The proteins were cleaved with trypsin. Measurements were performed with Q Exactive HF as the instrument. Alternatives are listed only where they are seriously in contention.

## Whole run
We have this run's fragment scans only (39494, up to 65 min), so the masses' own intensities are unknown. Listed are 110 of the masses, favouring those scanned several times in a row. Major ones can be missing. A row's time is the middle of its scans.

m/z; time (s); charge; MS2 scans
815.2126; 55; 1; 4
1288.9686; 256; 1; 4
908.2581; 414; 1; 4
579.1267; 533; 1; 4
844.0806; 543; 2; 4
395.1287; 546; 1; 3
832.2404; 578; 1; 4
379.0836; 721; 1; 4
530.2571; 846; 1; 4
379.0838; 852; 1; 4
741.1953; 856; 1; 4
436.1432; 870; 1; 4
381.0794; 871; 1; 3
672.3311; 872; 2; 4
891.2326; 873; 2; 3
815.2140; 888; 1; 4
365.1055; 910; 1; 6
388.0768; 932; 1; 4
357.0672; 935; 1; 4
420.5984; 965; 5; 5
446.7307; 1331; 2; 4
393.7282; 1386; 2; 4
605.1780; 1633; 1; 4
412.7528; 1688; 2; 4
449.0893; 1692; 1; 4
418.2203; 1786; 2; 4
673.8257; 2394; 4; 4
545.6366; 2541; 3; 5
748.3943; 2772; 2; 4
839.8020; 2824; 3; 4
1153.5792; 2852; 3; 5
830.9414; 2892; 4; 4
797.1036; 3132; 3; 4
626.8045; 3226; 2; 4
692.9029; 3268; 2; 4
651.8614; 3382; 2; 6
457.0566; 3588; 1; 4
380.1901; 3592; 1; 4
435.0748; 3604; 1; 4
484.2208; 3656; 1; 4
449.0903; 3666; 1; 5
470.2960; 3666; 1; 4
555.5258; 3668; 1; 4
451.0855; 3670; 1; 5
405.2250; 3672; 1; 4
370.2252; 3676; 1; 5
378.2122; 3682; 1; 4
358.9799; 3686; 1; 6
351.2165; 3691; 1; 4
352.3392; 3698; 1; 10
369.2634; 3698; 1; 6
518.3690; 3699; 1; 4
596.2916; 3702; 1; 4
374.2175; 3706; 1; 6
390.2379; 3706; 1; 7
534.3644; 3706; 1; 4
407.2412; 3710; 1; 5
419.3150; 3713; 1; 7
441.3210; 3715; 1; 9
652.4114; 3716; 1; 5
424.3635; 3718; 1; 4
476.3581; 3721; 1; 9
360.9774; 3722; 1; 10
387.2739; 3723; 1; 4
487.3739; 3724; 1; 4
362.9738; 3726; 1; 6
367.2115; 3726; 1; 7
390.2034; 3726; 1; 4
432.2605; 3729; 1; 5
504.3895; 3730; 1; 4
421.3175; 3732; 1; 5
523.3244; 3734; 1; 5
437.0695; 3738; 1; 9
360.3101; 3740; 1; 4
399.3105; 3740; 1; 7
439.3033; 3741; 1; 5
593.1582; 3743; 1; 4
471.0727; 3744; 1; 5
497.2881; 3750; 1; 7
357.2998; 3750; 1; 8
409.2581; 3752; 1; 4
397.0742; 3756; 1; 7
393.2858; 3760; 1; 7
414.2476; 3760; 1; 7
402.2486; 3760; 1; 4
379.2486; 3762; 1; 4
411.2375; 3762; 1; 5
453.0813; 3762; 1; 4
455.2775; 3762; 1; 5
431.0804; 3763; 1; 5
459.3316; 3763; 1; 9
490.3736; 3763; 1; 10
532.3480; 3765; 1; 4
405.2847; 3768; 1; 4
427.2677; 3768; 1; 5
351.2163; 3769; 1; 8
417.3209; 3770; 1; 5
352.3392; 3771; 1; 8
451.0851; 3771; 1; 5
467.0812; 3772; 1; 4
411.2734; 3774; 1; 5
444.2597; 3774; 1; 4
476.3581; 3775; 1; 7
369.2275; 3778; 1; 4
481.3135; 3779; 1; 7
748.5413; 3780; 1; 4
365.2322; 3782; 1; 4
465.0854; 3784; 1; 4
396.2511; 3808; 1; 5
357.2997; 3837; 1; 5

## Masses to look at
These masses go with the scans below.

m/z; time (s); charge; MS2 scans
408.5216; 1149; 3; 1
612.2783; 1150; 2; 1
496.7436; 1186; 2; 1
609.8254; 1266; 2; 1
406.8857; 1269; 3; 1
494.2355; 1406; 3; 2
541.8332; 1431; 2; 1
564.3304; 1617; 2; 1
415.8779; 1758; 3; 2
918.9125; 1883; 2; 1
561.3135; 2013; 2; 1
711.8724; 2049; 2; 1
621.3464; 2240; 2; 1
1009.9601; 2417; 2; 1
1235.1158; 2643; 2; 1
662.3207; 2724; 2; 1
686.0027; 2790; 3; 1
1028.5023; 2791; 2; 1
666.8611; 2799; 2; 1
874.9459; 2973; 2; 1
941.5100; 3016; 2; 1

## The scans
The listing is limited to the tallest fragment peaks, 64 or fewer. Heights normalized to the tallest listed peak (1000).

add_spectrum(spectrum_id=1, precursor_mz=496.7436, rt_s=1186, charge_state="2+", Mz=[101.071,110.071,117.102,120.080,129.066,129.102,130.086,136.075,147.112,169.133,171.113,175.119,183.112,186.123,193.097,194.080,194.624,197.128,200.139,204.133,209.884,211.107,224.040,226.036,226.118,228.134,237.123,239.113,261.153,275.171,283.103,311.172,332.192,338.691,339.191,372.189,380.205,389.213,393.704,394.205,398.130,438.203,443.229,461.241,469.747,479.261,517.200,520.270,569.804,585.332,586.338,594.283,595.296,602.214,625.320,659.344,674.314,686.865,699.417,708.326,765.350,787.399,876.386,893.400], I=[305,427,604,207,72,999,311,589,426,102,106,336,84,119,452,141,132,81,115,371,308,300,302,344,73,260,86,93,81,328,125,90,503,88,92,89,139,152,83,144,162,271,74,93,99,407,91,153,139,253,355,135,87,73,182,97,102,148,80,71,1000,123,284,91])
Likeliest peptide: VQGNDFGAGK [secure]
Peak assignments:
- imm. Q, 101.07
- imm. F, 120.08
- y1-H2O, 129.10
- y1-NH3, 130.09
- y1, 147.11
- y2-H2O, 186.12
- a2, 200.14
- y2, 204.13
- b2-NH3, 211.11
- b2, 228.13
- y3, 275.17
- y4, 332.19
- y9-H2O++, 438.20
- y5, 479.26
- y6, 594.28
- y7, 708.33
- y8, 765.35
- y9-NH3, 876.39
- y9, 893.40

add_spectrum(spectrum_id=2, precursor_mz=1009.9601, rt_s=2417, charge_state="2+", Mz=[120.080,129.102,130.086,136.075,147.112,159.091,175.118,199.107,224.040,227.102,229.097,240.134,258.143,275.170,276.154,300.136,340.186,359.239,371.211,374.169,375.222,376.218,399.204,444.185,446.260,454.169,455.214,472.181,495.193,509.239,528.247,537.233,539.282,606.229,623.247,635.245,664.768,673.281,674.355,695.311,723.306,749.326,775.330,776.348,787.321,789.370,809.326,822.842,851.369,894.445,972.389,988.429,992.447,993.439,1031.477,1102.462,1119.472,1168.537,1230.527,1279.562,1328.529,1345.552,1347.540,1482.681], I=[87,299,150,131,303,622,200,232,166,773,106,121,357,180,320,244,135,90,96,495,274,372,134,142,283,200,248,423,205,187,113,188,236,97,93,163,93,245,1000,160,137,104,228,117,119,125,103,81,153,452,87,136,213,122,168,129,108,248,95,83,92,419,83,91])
Likeliest peptide: PEFYWQHNQDPMAVEK [secure]
Peak assignments:
- imm. F, 120.08
- y1-H2O, 129.10
- y1-NH3, 130.09
- imm. Y, 136.08
- y1, 147.11
- imm. W, 159.09
- a2, 199.11
- b2, 227.10
- internal PM, 229.10
- y2-H2O, 258.14
- y2, 276.15
- internal PMA, 300.14
- b3, 374.17
- y3, 375.22
- internal PMAV, 399.20
- y4, 446.26
- internal QDPM, 472.18
- internal HNQD, 495.19
- a4, 509.24
- internal PMAVE, 528.25
- b4, 537.23
- b10-NH3++, 664.77
- b10++, 673.28
- y6, 674.36
- a5, 695.31
- b5, 723.31
- b12++, 787.32
- y7, 789.37
- b13++, 822.84
- b6, 851.37
- b7, 988.43
- y9, 1031.48
- b8, 1102.46
- y10, 1168.54
- b9, 1230.53
- y11-NH3, 1279.56
- b10-NH3, 1328.53
- b10, 1345.55
- y12, 1482.68

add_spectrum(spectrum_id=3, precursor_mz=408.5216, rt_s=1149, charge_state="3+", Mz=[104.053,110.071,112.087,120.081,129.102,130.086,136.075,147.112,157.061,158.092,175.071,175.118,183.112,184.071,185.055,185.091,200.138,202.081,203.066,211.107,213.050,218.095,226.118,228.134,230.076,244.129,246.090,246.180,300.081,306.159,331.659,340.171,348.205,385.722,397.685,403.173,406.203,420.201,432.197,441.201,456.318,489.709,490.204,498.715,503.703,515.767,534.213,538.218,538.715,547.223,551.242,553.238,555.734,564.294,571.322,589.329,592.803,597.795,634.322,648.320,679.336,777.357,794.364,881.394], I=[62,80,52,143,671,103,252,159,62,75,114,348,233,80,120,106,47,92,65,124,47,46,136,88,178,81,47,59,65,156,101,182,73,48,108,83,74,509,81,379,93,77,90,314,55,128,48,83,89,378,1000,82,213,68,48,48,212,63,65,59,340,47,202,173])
Likeliest peptide: LNDSDKMNMR [secure]
Peak assignments:
- imm. M, 104.05
- imm. R-NH3, 112.09
- y1-NH3, 158.09
- internal DS-CO, 175.07
- y1, 175.12
- internal DS-H2O, 185.06
- a2, 200.14
- internal ND-CO, 202.08
- internal DS, 203.07
- b2-NH3, 211.11
- internal MN-CO, 218.10
- b2, 228.13
- internal ND, 230.08
- internal DK, 244.13
- internal MN, 246.09
- y2, 306.16
- y5-NH3++, 331.66
- y5++, 340.17
- y6++, 397.69
- y3-NH3, 403.17
- y3, 420.20
- y7-H2O++, 432.20
- y7++, 441.20
- y8-H2O++, 489.71
- y8-NH3++, 490.20
- y8++, 498.72
- y4-NH3, 534.21
- y9-NH3++, 547.22
- y4, 551.24
- y9++, 555.73
- y5, 679.34
- y6, 794.36
- y7, 881.39

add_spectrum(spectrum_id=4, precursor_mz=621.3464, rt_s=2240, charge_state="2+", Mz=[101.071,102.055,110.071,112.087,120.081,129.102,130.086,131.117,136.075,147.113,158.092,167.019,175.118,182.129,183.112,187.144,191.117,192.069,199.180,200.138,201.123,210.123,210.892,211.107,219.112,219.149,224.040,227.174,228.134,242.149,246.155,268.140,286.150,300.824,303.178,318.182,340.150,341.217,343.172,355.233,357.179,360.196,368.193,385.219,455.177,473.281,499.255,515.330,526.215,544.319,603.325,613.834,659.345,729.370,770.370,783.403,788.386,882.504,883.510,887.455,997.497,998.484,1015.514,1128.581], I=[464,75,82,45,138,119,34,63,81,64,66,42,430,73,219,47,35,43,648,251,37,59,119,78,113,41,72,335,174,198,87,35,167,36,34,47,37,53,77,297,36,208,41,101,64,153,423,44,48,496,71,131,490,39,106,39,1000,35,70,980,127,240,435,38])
Likeliest peptide: LLQVEDAINAR [secure]
Peak assignments:
- imm. Q, 101.07
- imm. E, 102.06
- imm. R-NH3, 112.09
- y1-NH3, 158.09
- y1, 175.12
- a2, 199.18
- internal QV-CO, 200.14
- b2, 227.17
- internal QV, 228.13
- internal LQ, 242.15
- y2, 246.16
- internal LQV, 341.22
- y3-NH3, 343.17
- b3, 355.23
- y3, 360.20
- y4, 473.28
- y9-H2O++, 499.26
- y5, 544.32
- y6, 659.35
- y7-H2O, 770.37
- y7, 788.39
- y8, 887.46
- y9-H2O, 997.50
- y9-NH3, 998.48
- y9, 1015.51

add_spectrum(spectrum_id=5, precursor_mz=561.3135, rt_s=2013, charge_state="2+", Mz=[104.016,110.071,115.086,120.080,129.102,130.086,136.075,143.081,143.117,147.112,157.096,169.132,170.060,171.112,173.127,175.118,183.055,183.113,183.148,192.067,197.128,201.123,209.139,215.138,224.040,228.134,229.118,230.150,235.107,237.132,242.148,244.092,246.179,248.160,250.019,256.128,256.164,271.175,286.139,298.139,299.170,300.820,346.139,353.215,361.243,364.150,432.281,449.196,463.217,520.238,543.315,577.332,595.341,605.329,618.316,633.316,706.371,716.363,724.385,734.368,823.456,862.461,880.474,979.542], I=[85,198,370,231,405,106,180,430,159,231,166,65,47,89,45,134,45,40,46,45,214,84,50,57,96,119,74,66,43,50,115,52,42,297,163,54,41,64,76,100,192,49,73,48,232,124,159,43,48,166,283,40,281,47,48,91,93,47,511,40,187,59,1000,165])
Likeliest peptide: AAVGVEYALTK [secure]
Peak assignments:
- a2, 115.09
- y1-H2O, 129.10
- y1-NH3, 130.09
- imm. Y, 136.08
- b2, 143.08
- internal AV-CO, 143.12
- y1, 147.11
- internal VG, 157.10
- internal AV, 171.11
- internal LT-H2O, 197.13
- internal VE-CO, 201.12
- internal LT, 215.14
- internal AVG, 228.13
- internal VE, 229.12
- y2-H2O, 230.15
- internal YA, 235.11
- b3, 242.15
- y2, 248.16
- internal VGV, 256.16
- a4, 271.18
- internal GVE, 286.14
- b4, 299.17
- internal EYA-H2O, 346.14
- y3, 361.24
- internal EYA, 364.15
- y4, 432.28
- internal VEYA, 463.22
- y5-H2O, 577.33
- y5, 595.34
- y6-H2O, 706.37
- y6, 724.39
- y7, 823.46
- y8-H2O, 862.46
- y8, 880.47
- y9, 979.54

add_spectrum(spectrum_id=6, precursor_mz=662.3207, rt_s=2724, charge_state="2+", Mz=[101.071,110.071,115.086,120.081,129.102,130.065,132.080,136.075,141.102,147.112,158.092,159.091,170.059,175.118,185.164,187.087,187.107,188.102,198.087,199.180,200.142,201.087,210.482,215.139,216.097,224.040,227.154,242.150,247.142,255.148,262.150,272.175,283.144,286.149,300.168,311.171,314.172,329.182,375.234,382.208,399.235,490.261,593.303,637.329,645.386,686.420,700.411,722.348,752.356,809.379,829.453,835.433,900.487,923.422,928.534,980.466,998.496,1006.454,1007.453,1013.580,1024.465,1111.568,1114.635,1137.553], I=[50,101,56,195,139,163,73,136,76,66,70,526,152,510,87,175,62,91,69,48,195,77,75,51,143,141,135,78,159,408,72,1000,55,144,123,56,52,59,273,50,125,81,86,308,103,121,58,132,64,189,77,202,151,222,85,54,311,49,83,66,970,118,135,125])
Likeliest peptide: WITNGDFDLSR [secure]
Peak assignments:
- imm. F, 120.08
- y1-NH3, 158.09
- imm. W, 159.09
- y1, 175.12
- internal TN-CO, 188.10
- internal TN-H2O, 198.09
- internal IT, 215.14
- internal TN, 216.10
- y2, 262.15
- a2, 272.18
- b2, 300.17
- internal ITN-H2O, 311.17
- internal ITN, 329.18
- y3, 375.23
- y4, 490.26
- y5, 637.33
- y6, 752.36
- y7, 809.38
- y8, 923.42
- y9-H2O, 1006.45
- y9, 1024.47
- y10, 1137.55

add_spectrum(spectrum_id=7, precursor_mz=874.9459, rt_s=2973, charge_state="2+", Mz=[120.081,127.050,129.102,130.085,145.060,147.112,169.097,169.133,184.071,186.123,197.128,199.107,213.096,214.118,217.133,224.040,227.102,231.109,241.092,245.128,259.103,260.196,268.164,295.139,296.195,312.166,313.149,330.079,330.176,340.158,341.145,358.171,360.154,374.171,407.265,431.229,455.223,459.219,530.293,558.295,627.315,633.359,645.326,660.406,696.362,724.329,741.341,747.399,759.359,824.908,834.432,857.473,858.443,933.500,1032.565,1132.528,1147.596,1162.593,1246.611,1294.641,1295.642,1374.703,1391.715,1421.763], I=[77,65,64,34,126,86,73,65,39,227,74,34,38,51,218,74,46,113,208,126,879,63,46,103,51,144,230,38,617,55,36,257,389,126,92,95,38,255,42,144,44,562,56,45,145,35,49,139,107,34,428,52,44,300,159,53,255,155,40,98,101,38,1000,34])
Likeliest peptide: GSNVPFDVVSNPEFLK [secure]
Peak assignments:
- imm. F, 120.08
- b2-H2O, 127.05
- y1-H2O, 129.10
- y1-NH3, 130.09
- b2, 145.06
- y1, 147.11
- internal VP-CO, 169.13
- internal NV-CO, 186.12
- internal VP, 197.13
- internal PE-CO, 199.11
- internal NV, 214.12
- internal PF-CO, 217.13
- internal PE, 227.10
- a3, 231.11
- b3-H2O, 241.09
- internal PF, 245.13
- b3, 259.10
- y2, 260.20
- a4, 330.18
- b4-H2O, 340.16
- b4-NH3, 341.15
- b4, 358.17
- internal PFD, 360.15
- internal PEF, 374.17
- y3, 407.27
- b5, 455.22
- internal VPFD, 459.22
- y5, 633.36
- internal PFDVVS, 645.33
- y12++, 696.36
- y6, 747.40
- y7, 834.43
- y8, 933.50
- y9, 1032.57
- y10, 1147.60
- y12, 1391.72

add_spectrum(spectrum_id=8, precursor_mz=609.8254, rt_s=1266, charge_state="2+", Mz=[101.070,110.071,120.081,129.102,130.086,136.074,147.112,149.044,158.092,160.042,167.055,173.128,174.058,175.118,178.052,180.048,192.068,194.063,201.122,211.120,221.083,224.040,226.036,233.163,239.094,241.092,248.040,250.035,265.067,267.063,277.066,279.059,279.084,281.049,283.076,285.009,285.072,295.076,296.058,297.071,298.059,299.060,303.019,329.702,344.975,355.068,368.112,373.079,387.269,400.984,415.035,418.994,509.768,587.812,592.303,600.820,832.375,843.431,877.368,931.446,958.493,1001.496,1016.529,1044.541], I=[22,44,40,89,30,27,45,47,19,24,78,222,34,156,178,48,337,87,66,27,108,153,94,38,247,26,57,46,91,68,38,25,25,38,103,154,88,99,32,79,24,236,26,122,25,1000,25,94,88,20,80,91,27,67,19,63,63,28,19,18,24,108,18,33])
Likeliest peptide: TVSASDRDVLR [secure]
Peak assignments:
- y1-NH3, 158.09
- a2, 173.13
- y1, 175.12
- b2, 201.12
- y5++, 329.70
- y3, 387.27
- y9++, 509.77
- p-H2O++, 600.82
- b8, 832.38
- y7-NH3, 843.43
- b9, 931.45
- y9-NH3, 1001.50

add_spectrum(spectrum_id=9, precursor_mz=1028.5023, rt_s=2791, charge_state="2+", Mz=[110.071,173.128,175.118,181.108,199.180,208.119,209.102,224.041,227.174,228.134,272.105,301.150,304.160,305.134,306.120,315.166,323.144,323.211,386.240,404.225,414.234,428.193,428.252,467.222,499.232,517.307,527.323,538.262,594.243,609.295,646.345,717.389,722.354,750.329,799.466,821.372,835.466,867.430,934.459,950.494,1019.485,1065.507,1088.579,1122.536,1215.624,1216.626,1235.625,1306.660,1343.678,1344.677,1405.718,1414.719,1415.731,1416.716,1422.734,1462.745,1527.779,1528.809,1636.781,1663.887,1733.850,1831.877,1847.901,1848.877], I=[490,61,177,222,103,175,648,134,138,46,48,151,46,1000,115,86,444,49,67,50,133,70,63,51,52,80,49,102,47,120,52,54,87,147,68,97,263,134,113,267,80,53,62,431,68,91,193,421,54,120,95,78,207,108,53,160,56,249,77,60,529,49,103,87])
Likeliest peptide: HANPC[+71.0371]GVAIGDDILAAYER [probable]
Peak assignments:
- imm. H, 110.07
- y1, 175.12
- a2, 181.11
- internal IL-CO, 199.18
- b2, 209.10
- internal IL, 227.17
- internal GVA, 228.13
- internal PC[+71.0371], 272.11
- y2, 304.16
- b3-H2O, 305.13
- b3-NH3, 306.12
- b3, 323.14
- internal PC[+71.0371]GV, 428.19
- y3, 467.22
- internal PC[+71.0371]GVA, 499.23
- y4, 538.26
- b5, 594.24
- y5, 609.30
- b7, 750.33
- b8, 821.37
- y7, 835.47
- y16++, 867.43
- b9, 934.46
- y8, 950.49
- p-H2O++, 1019.49
- y9, 1065.51
- y10, 1122.54
- y11, 1235.63
- y12, 1306.66
- y13, 1405.72
- y14, 1462.75
- y15, 1636.78
- y16, 1733.85
- y17, 1847.90

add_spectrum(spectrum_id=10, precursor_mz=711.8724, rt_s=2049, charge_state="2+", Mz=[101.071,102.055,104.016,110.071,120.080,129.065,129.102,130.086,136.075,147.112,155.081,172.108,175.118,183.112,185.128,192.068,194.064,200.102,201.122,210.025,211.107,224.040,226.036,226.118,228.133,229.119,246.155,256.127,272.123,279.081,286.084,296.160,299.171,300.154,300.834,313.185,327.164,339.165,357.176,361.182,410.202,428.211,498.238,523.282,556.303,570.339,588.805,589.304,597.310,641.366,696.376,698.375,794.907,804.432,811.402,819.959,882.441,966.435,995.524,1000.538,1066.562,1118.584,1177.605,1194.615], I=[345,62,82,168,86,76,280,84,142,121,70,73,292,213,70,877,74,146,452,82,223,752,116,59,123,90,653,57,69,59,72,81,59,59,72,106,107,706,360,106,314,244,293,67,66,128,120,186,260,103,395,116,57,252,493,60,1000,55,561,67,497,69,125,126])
Likeliest peptide: EVQALADVVHDAR [secure]
Peak assignments:
- imm. Q, 101.07
- a1, 102.06
- imm. H, 110.07
- internal QA-CO, 172.11
- y1, 175.12
- internal AL, 185.13
- internal QA, 200.10
- a2, 201.12
- b2-H2O, 211.11
- internal VQ, 228.13
- b2, 229.12
- y2, 246.16
- internal VQA, 299.17
- internal LAD, 300.15
- internal QAL, 313.19
- b3-H2O, 339.17
- b3, 357.18
- y3, 361.18
- b4-H2O, 410.20
- b4, 428.21
- y4, 498.24
- b5-H2O, 523.28
- y11-H2O++, 588.81
- y5, 597.31
- y6, 696.38
- y7, 811.40
- y8, 882.44
- y9, 995.52
- y10, 1066.56
- y11, 1194.62

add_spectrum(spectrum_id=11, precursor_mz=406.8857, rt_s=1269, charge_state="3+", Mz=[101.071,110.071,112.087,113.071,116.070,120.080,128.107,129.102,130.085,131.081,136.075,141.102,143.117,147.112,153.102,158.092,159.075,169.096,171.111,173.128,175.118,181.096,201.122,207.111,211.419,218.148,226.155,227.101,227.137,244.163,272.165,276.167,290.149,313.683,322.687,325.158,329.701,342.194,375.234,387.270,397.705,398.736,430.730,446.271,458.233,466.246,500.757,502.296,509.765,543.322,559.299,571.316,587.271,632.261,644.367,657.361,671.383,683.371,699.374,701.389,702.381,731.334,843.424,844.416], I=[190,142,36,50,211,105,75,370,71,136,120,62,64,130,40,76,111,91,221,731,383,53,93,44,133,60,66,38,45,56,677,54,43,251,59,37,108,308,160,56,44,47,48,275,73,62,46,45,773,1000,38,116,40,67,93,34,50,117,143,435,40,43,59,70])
Same neutral mass as scan 8, at another charge and at about the same time. Shared peaks include that scan's b2, y1, y3, y5++ and y9++.
Likeliest peptide: TVSASDRDVLR [secure]
Peak assignments:
- imm. R-NH3, 112.09
- y1-NH3, 158.09
- a2, 173.13
- y1, 175.12
- b2, 201.12
- y5++, 329.70
- y3, 387.27
- y7++, 430.73
- y8++, 466.25
- y9-H2O++, 500.76
- y4, 502.30
- y9++, 509.77
- y10++, 559.30
- y7-NH3, 843.42

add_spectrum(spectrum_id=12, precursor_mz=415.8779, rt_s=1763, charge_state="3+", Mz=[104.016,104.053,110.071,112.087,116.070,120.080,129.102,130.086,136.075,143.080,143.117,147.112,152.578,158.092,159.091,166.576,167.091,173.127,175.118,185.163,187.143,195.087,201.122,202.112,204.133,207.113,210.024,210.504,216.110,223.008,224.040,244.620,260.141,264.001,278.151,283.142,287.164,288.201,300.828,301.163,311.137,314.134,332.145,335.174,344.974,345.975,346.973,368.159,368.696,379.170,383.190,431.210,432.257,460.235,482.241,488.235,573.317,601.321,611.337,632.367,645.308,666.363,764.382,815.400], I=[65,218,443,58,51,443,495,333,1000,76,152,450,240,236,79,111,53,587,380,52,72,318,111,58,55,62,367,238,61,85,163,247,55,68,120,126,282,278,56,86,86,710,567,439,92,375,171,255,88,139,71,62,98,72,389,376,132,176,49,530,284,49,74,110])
Likeliest peptide: HGHVGIYFGMK [secure]
Peak assignments:
- imm. M, 104.05
- imm. H, 110.07
- imm. F, 120.08
- y1-H2O, 129.10
- y1-NH3, 130.09
- imm. Y, 136.08
- y1, 147.11
- b3++, 166.58
- a2, 167.09
- b2, 195.09
- b4++, 216.11
- b5++, 244.62
- y2-H2O, 260.14
- y2, 278.15
- internal YF-CO, 283.14
- b6++, 301.16
- internal YF, 311.14
- b3-H2O, 314.13
- b3, 332.15
- y3, 335.17
- internal YFG, 368.16
- b4, 431.21
- y4, 482.24
- b5, 488.24
- b6, 601.32
- y5, 645.31
- b7, 764.38
- y7, 815.40

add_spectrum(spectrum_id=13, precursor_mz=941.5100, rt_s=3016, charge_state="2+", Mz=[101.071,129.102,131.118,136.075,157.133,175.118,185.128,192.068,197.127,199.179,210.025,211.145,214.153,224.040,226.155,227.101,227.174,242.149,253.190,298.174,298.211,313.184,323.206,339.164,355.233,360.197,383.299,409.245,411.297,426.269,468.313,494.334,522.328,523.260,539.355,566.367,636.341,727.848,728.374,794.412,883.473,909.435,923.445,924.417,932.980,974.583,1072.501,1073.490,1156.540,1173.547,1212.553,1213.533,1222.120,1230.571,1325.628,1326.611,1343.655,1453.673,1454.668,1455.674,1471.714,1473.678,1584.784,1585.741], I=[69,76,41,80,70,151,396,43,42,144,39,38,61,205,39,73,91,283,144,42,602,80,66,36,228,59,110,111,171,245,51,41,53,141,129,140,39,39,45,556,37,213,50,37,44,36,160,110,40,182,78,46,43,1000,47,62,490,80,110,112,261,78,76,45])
Likeliest peptide: LAIIQLGTYDGTIYNAR [probable] or LALIQLGTYDGTIYNAR [outside chance]
Mass alone cannot separate the I and L versions.
Peak assignments, taking the likeliest candidate:
- imm. Q, 101.07
- imm. Y, 136.08
- a2, 157.13
- y1, 175.12
- b2, 185.13
- internal II-CO, 199.18
- internal IQ-CO, 214.15
- internal II, 227.17
- internal IQ, 242.15
- b3, 298.21
- internal IIQ, 355.23
- y3, 360.20
- a4, 383.30
- b4, 411.30
- internal AIIQ, 426.27
- internal IIQL, 468.31
- b5-NH3, 522.33
- y4, 523.26
- b5, 539.36
- y5, 636.34
- y13-NH3++, 727.85
- y7, 794.41
- y8, 909.44
- p-NH3++, 932.98
- y9, 1072.50
- y10, 1173.55
- y11-H2O, 1212.55
- y11-NH3, 1213.53
- y11, 1230.57
- y12, 1343.66
- y13, 1471.71
- y14, 1584.78

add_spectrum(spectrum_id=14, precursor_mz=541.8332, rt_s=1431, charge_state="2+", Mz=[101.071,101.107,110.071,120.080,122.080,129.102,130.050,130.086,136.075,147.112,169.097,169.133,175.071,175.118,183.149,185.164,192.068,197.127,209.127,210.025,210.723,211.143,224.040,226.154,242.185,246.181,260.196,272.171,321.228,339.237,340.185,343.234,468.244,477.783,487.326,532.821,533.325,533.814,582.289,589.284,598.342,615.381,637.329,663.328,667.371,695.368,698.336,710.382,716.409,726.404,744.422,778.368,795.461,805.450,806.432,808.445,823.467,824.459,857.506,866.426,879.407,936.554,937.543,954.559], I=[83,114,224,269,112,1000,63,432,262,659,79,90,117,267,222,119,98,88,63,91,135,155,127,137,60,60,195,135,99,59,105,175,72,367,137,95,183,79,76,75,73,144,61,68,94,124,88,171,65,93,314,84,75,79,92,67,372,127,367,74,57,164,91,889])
Likeliest peptide: KPLEQGGLLK [secure]
Peak assignments:
- imm. Q, 101.07
- a1, 101.11
- y1-H2O, 129.10
- y1-NH3, 130.09
- y1, 147.11
- internal PL-CO, 183.15
- b2-NH3, 209.13
- internal PL, 211.14
- b2, 226.15
- y2-H2O, 242.19
- y2, 260.20
- b3-H2O, 321.23
- b3, 339.24
- internal PLE, 340.19
- internal PLEQ, 468.24
- y9++, 477.78
- y5, 487.33
- p-H2O++, 532.82
- internal PLEQGG, 582.29
- y6, 615.38
- b7, 710.38
- y7, 744.42
- b8-H2O, 805.45
- b8-NH3, 806.43
- b8, 823.47
- y8, 857.51
- b9, 936.55
- y9, 954.56

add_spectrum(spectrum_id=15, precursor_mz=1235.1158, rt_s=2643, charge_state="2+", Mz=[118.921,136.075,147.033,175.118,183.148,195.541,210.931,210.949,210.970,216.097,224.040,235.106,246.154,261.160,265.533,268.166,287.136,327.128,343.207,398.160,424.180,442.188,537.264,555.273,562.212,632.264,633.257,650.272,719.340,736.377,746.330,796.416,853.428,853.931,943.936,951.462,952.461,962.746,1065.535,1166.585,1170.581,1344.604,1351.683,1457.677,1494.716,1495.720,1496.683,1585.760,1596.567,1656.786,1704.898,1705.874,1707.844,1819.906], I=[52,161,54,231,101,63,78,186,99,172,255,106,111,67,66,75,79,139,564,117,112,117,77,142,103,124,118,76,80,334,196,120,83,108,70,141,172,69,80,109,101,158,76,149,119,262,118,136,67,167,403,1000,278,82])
Likeliest peptide: AYENTALPIGSGQTISQ[Deamidated]PYMVAR picked at isotope +1 [probable]
Peak assignments:
- imm. Y, 136.08
- y1, 175.12
- internal NT, 216.10
- b2, 235.11
- y2, 246.15
- internal PIG, 268.17
- internal NTA, 287.14
- b5-NH3, 562.21
- b6-H2O, 632.26
- b6-NH3, 633.26
- b6, 650.27
- y6, 736.38
- b7-NH3, 746.33
- y16++, 853.43
- y16++ isotope, 853.93
- y8, 952.46
- y9, 1065.54
- y10, 1166.59
- y12, 1351.68
- y14, 1495.72
- b16-H2O, 1585.76
- y16, 1705.87

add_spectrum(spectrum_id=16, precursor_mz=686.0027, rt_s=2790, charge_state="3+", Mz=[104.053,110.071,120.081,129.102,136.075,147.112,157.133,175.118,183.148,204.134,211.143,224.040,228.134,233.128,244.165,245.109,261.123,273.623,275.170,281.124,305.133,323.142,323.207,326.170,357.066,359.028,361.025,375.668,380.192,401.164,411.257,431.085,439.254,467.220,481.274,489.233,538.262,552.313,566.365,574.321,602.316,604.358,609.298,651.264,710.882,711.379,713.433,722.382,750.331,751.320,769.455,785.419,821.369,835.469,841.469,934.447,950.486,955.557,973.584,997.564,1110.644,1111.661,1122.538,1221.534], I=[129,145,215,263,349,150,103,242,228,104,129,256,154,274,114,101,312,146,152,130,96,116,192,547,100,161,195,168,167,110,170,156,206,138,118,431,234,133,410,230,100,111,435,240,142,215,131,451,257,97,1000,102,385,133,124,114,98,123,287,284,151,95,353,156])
The same neutral mass as scan 9, at another charge and at about the same time. Shared peaks include that scan's b9, y1, y3, y4, y5, y7, y8 and y10.
Likeliest peptide: HANPC[+71.0371]GVAIGDDILAAYER [probable]
Peak assignments:
- imm. H, 110.07
- imm. Y, 136.08
- y1, 175.12
- internal GVA, 228.13
- y4-NH3++, 261.12
- b3-H2O, 305.13
- b3, 323.14
- b7++, 375.67
- internal IGDD, 401.16
- y3, 467.22
- y4, 538.26
- y5, 609.30
- b6, 651.26
- y6, 722.38
- b7, 750.33
- b8, 821.37
- y7, 835.47
- b9, 934.45
- y8, 950.49
- y10, 1122.54
- b12, 1221.53
Likely also present: YPIDIPAVAAAAAK, charge 2, m/z 685.89; its peaks: y1 147.11, b4 489.23, b5 602.32, y9 769.46, y11 997.56, y12 1110.64

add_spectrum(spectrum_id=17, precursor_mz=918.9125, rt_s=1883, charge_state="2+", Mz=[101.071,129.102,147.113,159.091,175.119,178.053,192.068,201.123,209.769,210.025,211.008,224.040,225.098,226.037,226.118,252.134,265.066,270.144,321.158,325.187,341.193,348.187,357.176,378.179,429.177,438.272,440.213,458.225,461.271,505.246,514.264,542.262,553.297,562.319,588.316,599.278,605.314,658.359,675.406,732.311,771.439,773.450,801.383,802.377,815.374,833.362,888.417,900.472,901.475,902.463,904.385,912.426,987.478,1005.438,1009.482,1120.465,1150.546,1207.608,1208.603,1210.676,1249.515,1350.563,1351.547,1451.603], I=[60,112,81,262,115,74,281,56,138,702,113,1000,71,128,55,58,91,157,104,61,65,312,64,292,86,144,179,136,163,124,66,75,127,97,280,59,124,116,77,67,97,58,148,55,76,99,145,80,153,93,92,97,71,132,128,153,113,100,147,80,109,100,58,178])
Likeliest peptide: AEWNGEYVSPYAEHGK [probable]
Peak assignments:
- y1-H2O, 129.10
- y1, 147.11
- imm. W, 159.09
- y3, 341.19
- y7, 801.38
- y8, 888.42
- y9, 987.48
- y10, 1150.55
- b12-NH3, 1350.56

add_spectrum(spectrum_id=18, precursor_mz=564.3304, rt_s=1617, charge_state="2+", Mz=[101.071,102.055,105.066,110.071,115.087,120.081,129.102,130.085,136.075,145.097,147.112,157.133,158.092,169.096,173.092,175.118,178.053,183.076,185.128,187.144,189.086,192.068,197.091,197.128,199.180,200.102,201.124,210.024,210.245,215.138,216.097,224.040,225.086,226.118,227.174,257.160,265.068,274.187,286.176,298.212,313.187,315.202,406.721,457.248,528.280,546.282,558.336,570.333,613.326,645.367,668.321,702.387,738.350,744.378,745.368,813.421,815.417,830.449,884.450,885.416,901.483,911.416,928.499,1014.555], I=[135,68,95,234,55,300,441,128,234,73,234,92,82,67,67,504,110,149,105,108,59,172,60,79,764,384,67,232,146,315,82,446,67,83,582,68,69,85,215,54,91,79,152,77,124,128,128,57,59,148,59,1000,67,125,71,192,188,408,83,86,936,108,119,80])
Likeliest peptide: LLAQGSGNIVR [secure]
Peak assignments:
- imm. Q, 101.07
- internal LA-CO, 157.13
- y1-NH3, 158.09
- y1, 175.12
- internal LA, 185.13
- a2, 199.18
- internal AQ, 200.10
- b2, 227.17
- y2-NH3, 257.16
- y2, 274.19
- b3, 298.21
- internal LAQ, 313.19
- y8-H2O++, 406.72
- y5, 558.34
- y6, 645.37
- y7, 702.39
- y8-NH3, 813.42
- y8, 830.45
- y9-NH3, 884.45
- y9, 901.48

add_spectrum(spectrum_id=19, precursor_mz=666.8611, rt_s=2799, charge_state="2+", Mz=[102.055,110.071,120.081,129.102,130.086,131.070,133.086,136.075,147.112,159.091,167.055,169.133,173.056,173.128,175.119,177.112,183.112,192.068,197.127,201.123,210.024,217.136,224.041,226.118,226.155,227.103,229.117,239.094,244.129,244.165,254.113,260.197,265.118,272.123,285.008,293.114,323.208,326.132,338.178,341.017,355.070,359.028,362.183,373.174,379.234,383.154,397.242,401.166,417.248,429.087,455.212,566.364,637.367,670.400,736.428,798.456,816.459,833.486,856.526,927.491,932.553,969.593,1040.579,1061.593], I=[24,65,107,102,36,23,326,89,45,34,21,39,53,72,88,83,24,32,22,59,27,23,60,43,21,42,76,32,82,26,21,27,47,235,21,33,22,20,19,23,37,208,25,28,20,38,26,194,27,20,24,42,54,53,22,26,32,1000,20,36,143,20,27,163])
Likeliest peptide: DGVEVPVSLVYR [secure]
Peak assignments:
- imm. E, 102.06
- imm. Y, 136.08
- internal VP-CO, 169.13
- b2, 173.06
- internal SL-CO, 173.13
- y1, 175.12
- internal SL-H2O, 183.11
- internal VP, 197.13
- internal SL, 201.12
- internal VE, 229.12
- a3, 244.13
- b3-H2O, 254.11
- b3, 272.12
- y2, 338.18
- a4, 373.17
- b4-H2O, 383.15
- internal PVSL, 397.24
- b4, 401.17
- y7++, 417.25
- y5, 637.37
- y6, 736.43
- y7-NH3, 816.46
- y7, 833.49
- y8, 932.55
- y9, 1061.59

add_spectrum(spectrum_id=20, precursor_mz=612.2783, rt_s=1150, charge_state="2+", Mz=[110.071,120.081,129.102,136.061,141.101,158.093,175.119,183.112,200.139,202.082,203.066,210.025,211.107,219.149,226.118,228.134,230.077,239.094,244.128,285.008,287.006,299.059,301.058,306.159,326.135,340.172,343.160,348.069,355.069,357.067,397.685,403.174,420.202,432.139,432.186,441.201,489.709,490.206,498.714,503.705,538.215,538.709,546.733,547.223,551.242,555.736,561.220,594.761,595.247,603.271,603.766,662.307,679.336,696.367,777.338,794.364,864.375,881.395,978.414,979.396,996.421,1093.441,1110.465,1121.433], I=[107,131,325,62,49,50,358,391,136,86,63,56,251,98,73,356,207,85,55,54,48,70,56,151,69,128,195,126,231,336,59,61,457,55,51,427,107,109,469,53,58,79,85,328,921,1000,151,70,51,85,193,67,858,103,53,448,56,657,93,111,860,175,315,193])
The same neutral mass as scan 3, at another charge and at about the same time. Recurring here: that scan's y5, y5++, y6, y6++, y7, y7++, y8++ and y9++.
Likeliest peptide: LNDSDKMNMR [secure]
Peak assignments:
- y1-NH3, 158.09
- y1, 175.12
- a2, 200.14
- internal ND-CO, 202.08
- internal DS, 203.07
- b2-NH3, 211.11
- b2, 228.13
- internal ND, 230.08
- internal DK, 244.13
- y2, 306.16
- b3-NH3, 326.14
- y5++, 340.17
- b3, 343.16
- y6++, 397.69
- y3-NH3, 403.17
- y3, 420.20
- internal NDSD, 432.14
- y7++, 441.20
- y8-H2O++, 489.71
- y8-NH3++, 490.21
- y8++, 498.71
- y9-H2O++, 546.73
- y9-NH3++, 547.22
- y4, 551.24
- y9++, 555.74
- p-H2O++, 603.27
- p-NH3++, 603.77
- y5-NH3, 662.31
- y5, 679.34
- y6-NH3, 777.34
- y6, 794.36
- y7-NH3, 864.38
- y7, 881.40
- y8-H2O, 978.41
- y8-NH3, 979.40
- y8, 996.42
- y9-NH3, 1093.44
- y9, 1110.47

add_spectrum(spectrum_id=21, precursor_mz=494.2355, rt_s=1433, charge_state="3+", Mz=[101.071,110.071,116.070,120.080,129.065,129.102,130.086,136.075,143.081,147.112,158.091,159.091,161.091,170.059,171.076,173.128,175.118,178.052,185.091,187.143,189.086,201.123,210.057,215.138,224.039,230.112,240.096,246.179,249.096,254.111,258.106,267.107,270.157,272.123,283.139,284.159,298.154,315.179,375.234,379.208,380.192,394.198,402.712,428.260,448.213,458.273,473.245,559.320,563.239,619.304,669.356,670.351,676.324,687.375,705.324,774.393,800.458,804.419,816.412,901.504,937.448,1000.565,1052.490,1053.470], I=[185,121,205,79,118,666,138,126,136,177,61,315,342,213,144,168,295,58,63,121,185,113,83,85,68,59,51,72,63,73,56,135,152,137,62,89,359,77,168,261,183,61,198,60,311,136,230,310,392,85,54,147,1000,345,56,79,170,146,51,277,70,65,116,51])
Likeliest peptide: AGNGKDYGDEDLVK [probable]
Peak assignments:
- a2, 101.07
- b2, 129.07
- y1-H2O, 129.10
- y1-NH3, 130.09
- imm. Y, 136.08
- y1, 147.11
- y2, 246.18
- b6++, 272.12
- y13++, 705.32
- y9, 1053.47

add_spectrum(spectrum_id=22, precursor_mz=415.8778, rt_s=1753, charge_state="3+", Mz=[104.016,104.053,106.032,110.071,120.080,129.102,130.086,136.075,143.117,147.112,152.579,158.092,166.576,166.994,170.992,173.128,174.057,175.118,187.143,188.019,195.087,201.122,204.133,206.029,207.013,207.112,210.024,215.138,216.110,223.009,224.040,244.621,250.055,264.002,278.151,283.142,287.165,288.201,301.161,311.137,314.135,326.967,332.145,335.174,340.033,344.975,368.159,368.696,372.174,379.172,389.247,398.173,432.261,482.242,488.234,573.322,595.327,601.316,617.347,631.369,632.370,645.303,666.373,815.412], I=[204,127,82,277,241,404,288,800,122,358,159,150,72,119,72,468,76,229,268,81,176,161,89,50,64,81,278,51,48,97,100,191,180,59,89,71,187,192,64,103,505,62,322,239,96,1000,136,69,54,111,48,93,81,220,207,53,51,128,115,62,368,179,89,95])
The same precursor as scan 12 and at about the same time. The peaks in common include that scan's b6, b6++, y1, y2, y3, y4, y5 and y7.
Likeliest peptide: HGHVGIYFGMK [secure]
Peak assignments:
- imm. M, 104.05
- imm. H, 110.07
- imm. F, 120.08
- y1-H2O, 129.10
- y1-NH3, 130.09
- imm. Y, 136.08
- y1, 147.11
- b3++, 166.58
- b2, 195.09
- b4++, 216.11
- b5++, 244.62
- y2, 278.15
- internal YF-CO, 283.14
- b6++, 301.16
- internal YF, 311.14
- b3-H2O, 314.14
- b3, 332.15
- y3, 335.17
- internal YFG, 368.16
- y4, 482.24
- b5, 488.23
- a6, 573.32
- b6, 601.32
- y5, 645.30
- y7, 815.41

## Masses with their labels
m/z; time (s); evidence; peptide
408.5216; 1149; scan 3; LNDSDKMNMR
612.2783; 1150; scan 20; LNDSDKMNMR
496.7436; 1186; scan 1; VQGNDFGAGK
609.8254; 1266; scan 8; TVSASDRDVLR
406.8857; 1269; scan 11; TVSASDRDVLR
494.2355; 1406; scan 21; AGNGKDYGDEDLVK
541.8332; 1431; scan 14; KPLEQGGLLK
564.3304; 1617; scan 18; LLAQGSGNIVR
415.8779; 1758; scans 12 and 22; HGHVGIYFGMK
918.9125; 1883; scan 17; AEWNGEYVSPYAEHGK
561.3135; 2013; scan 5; AAVGVEYALTK
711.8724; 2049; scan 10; EVQALADVVHDAR
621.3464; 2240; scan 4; LLQVEDAINAR
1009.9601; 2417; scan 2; PEFYWQHNQDPMAVEK
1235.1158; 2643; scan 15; AYENTALPIGSGQTISQ[Deamidated]PYMVAR picked at isotope +1
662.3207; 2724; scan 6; WITNGDFDLSR
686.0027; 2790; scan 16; HANPC[+71.0371]GVAIGDDILAAYER
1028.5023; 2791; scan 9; HANPC[+71.0371]GVAIGDDILAAYER
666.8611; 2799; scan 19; DGVEVPVSLVYR
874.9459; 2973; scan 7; GSNVPFDVVSNPEFLK
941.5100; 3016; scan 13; LAIIQLGTYDGTIYNAR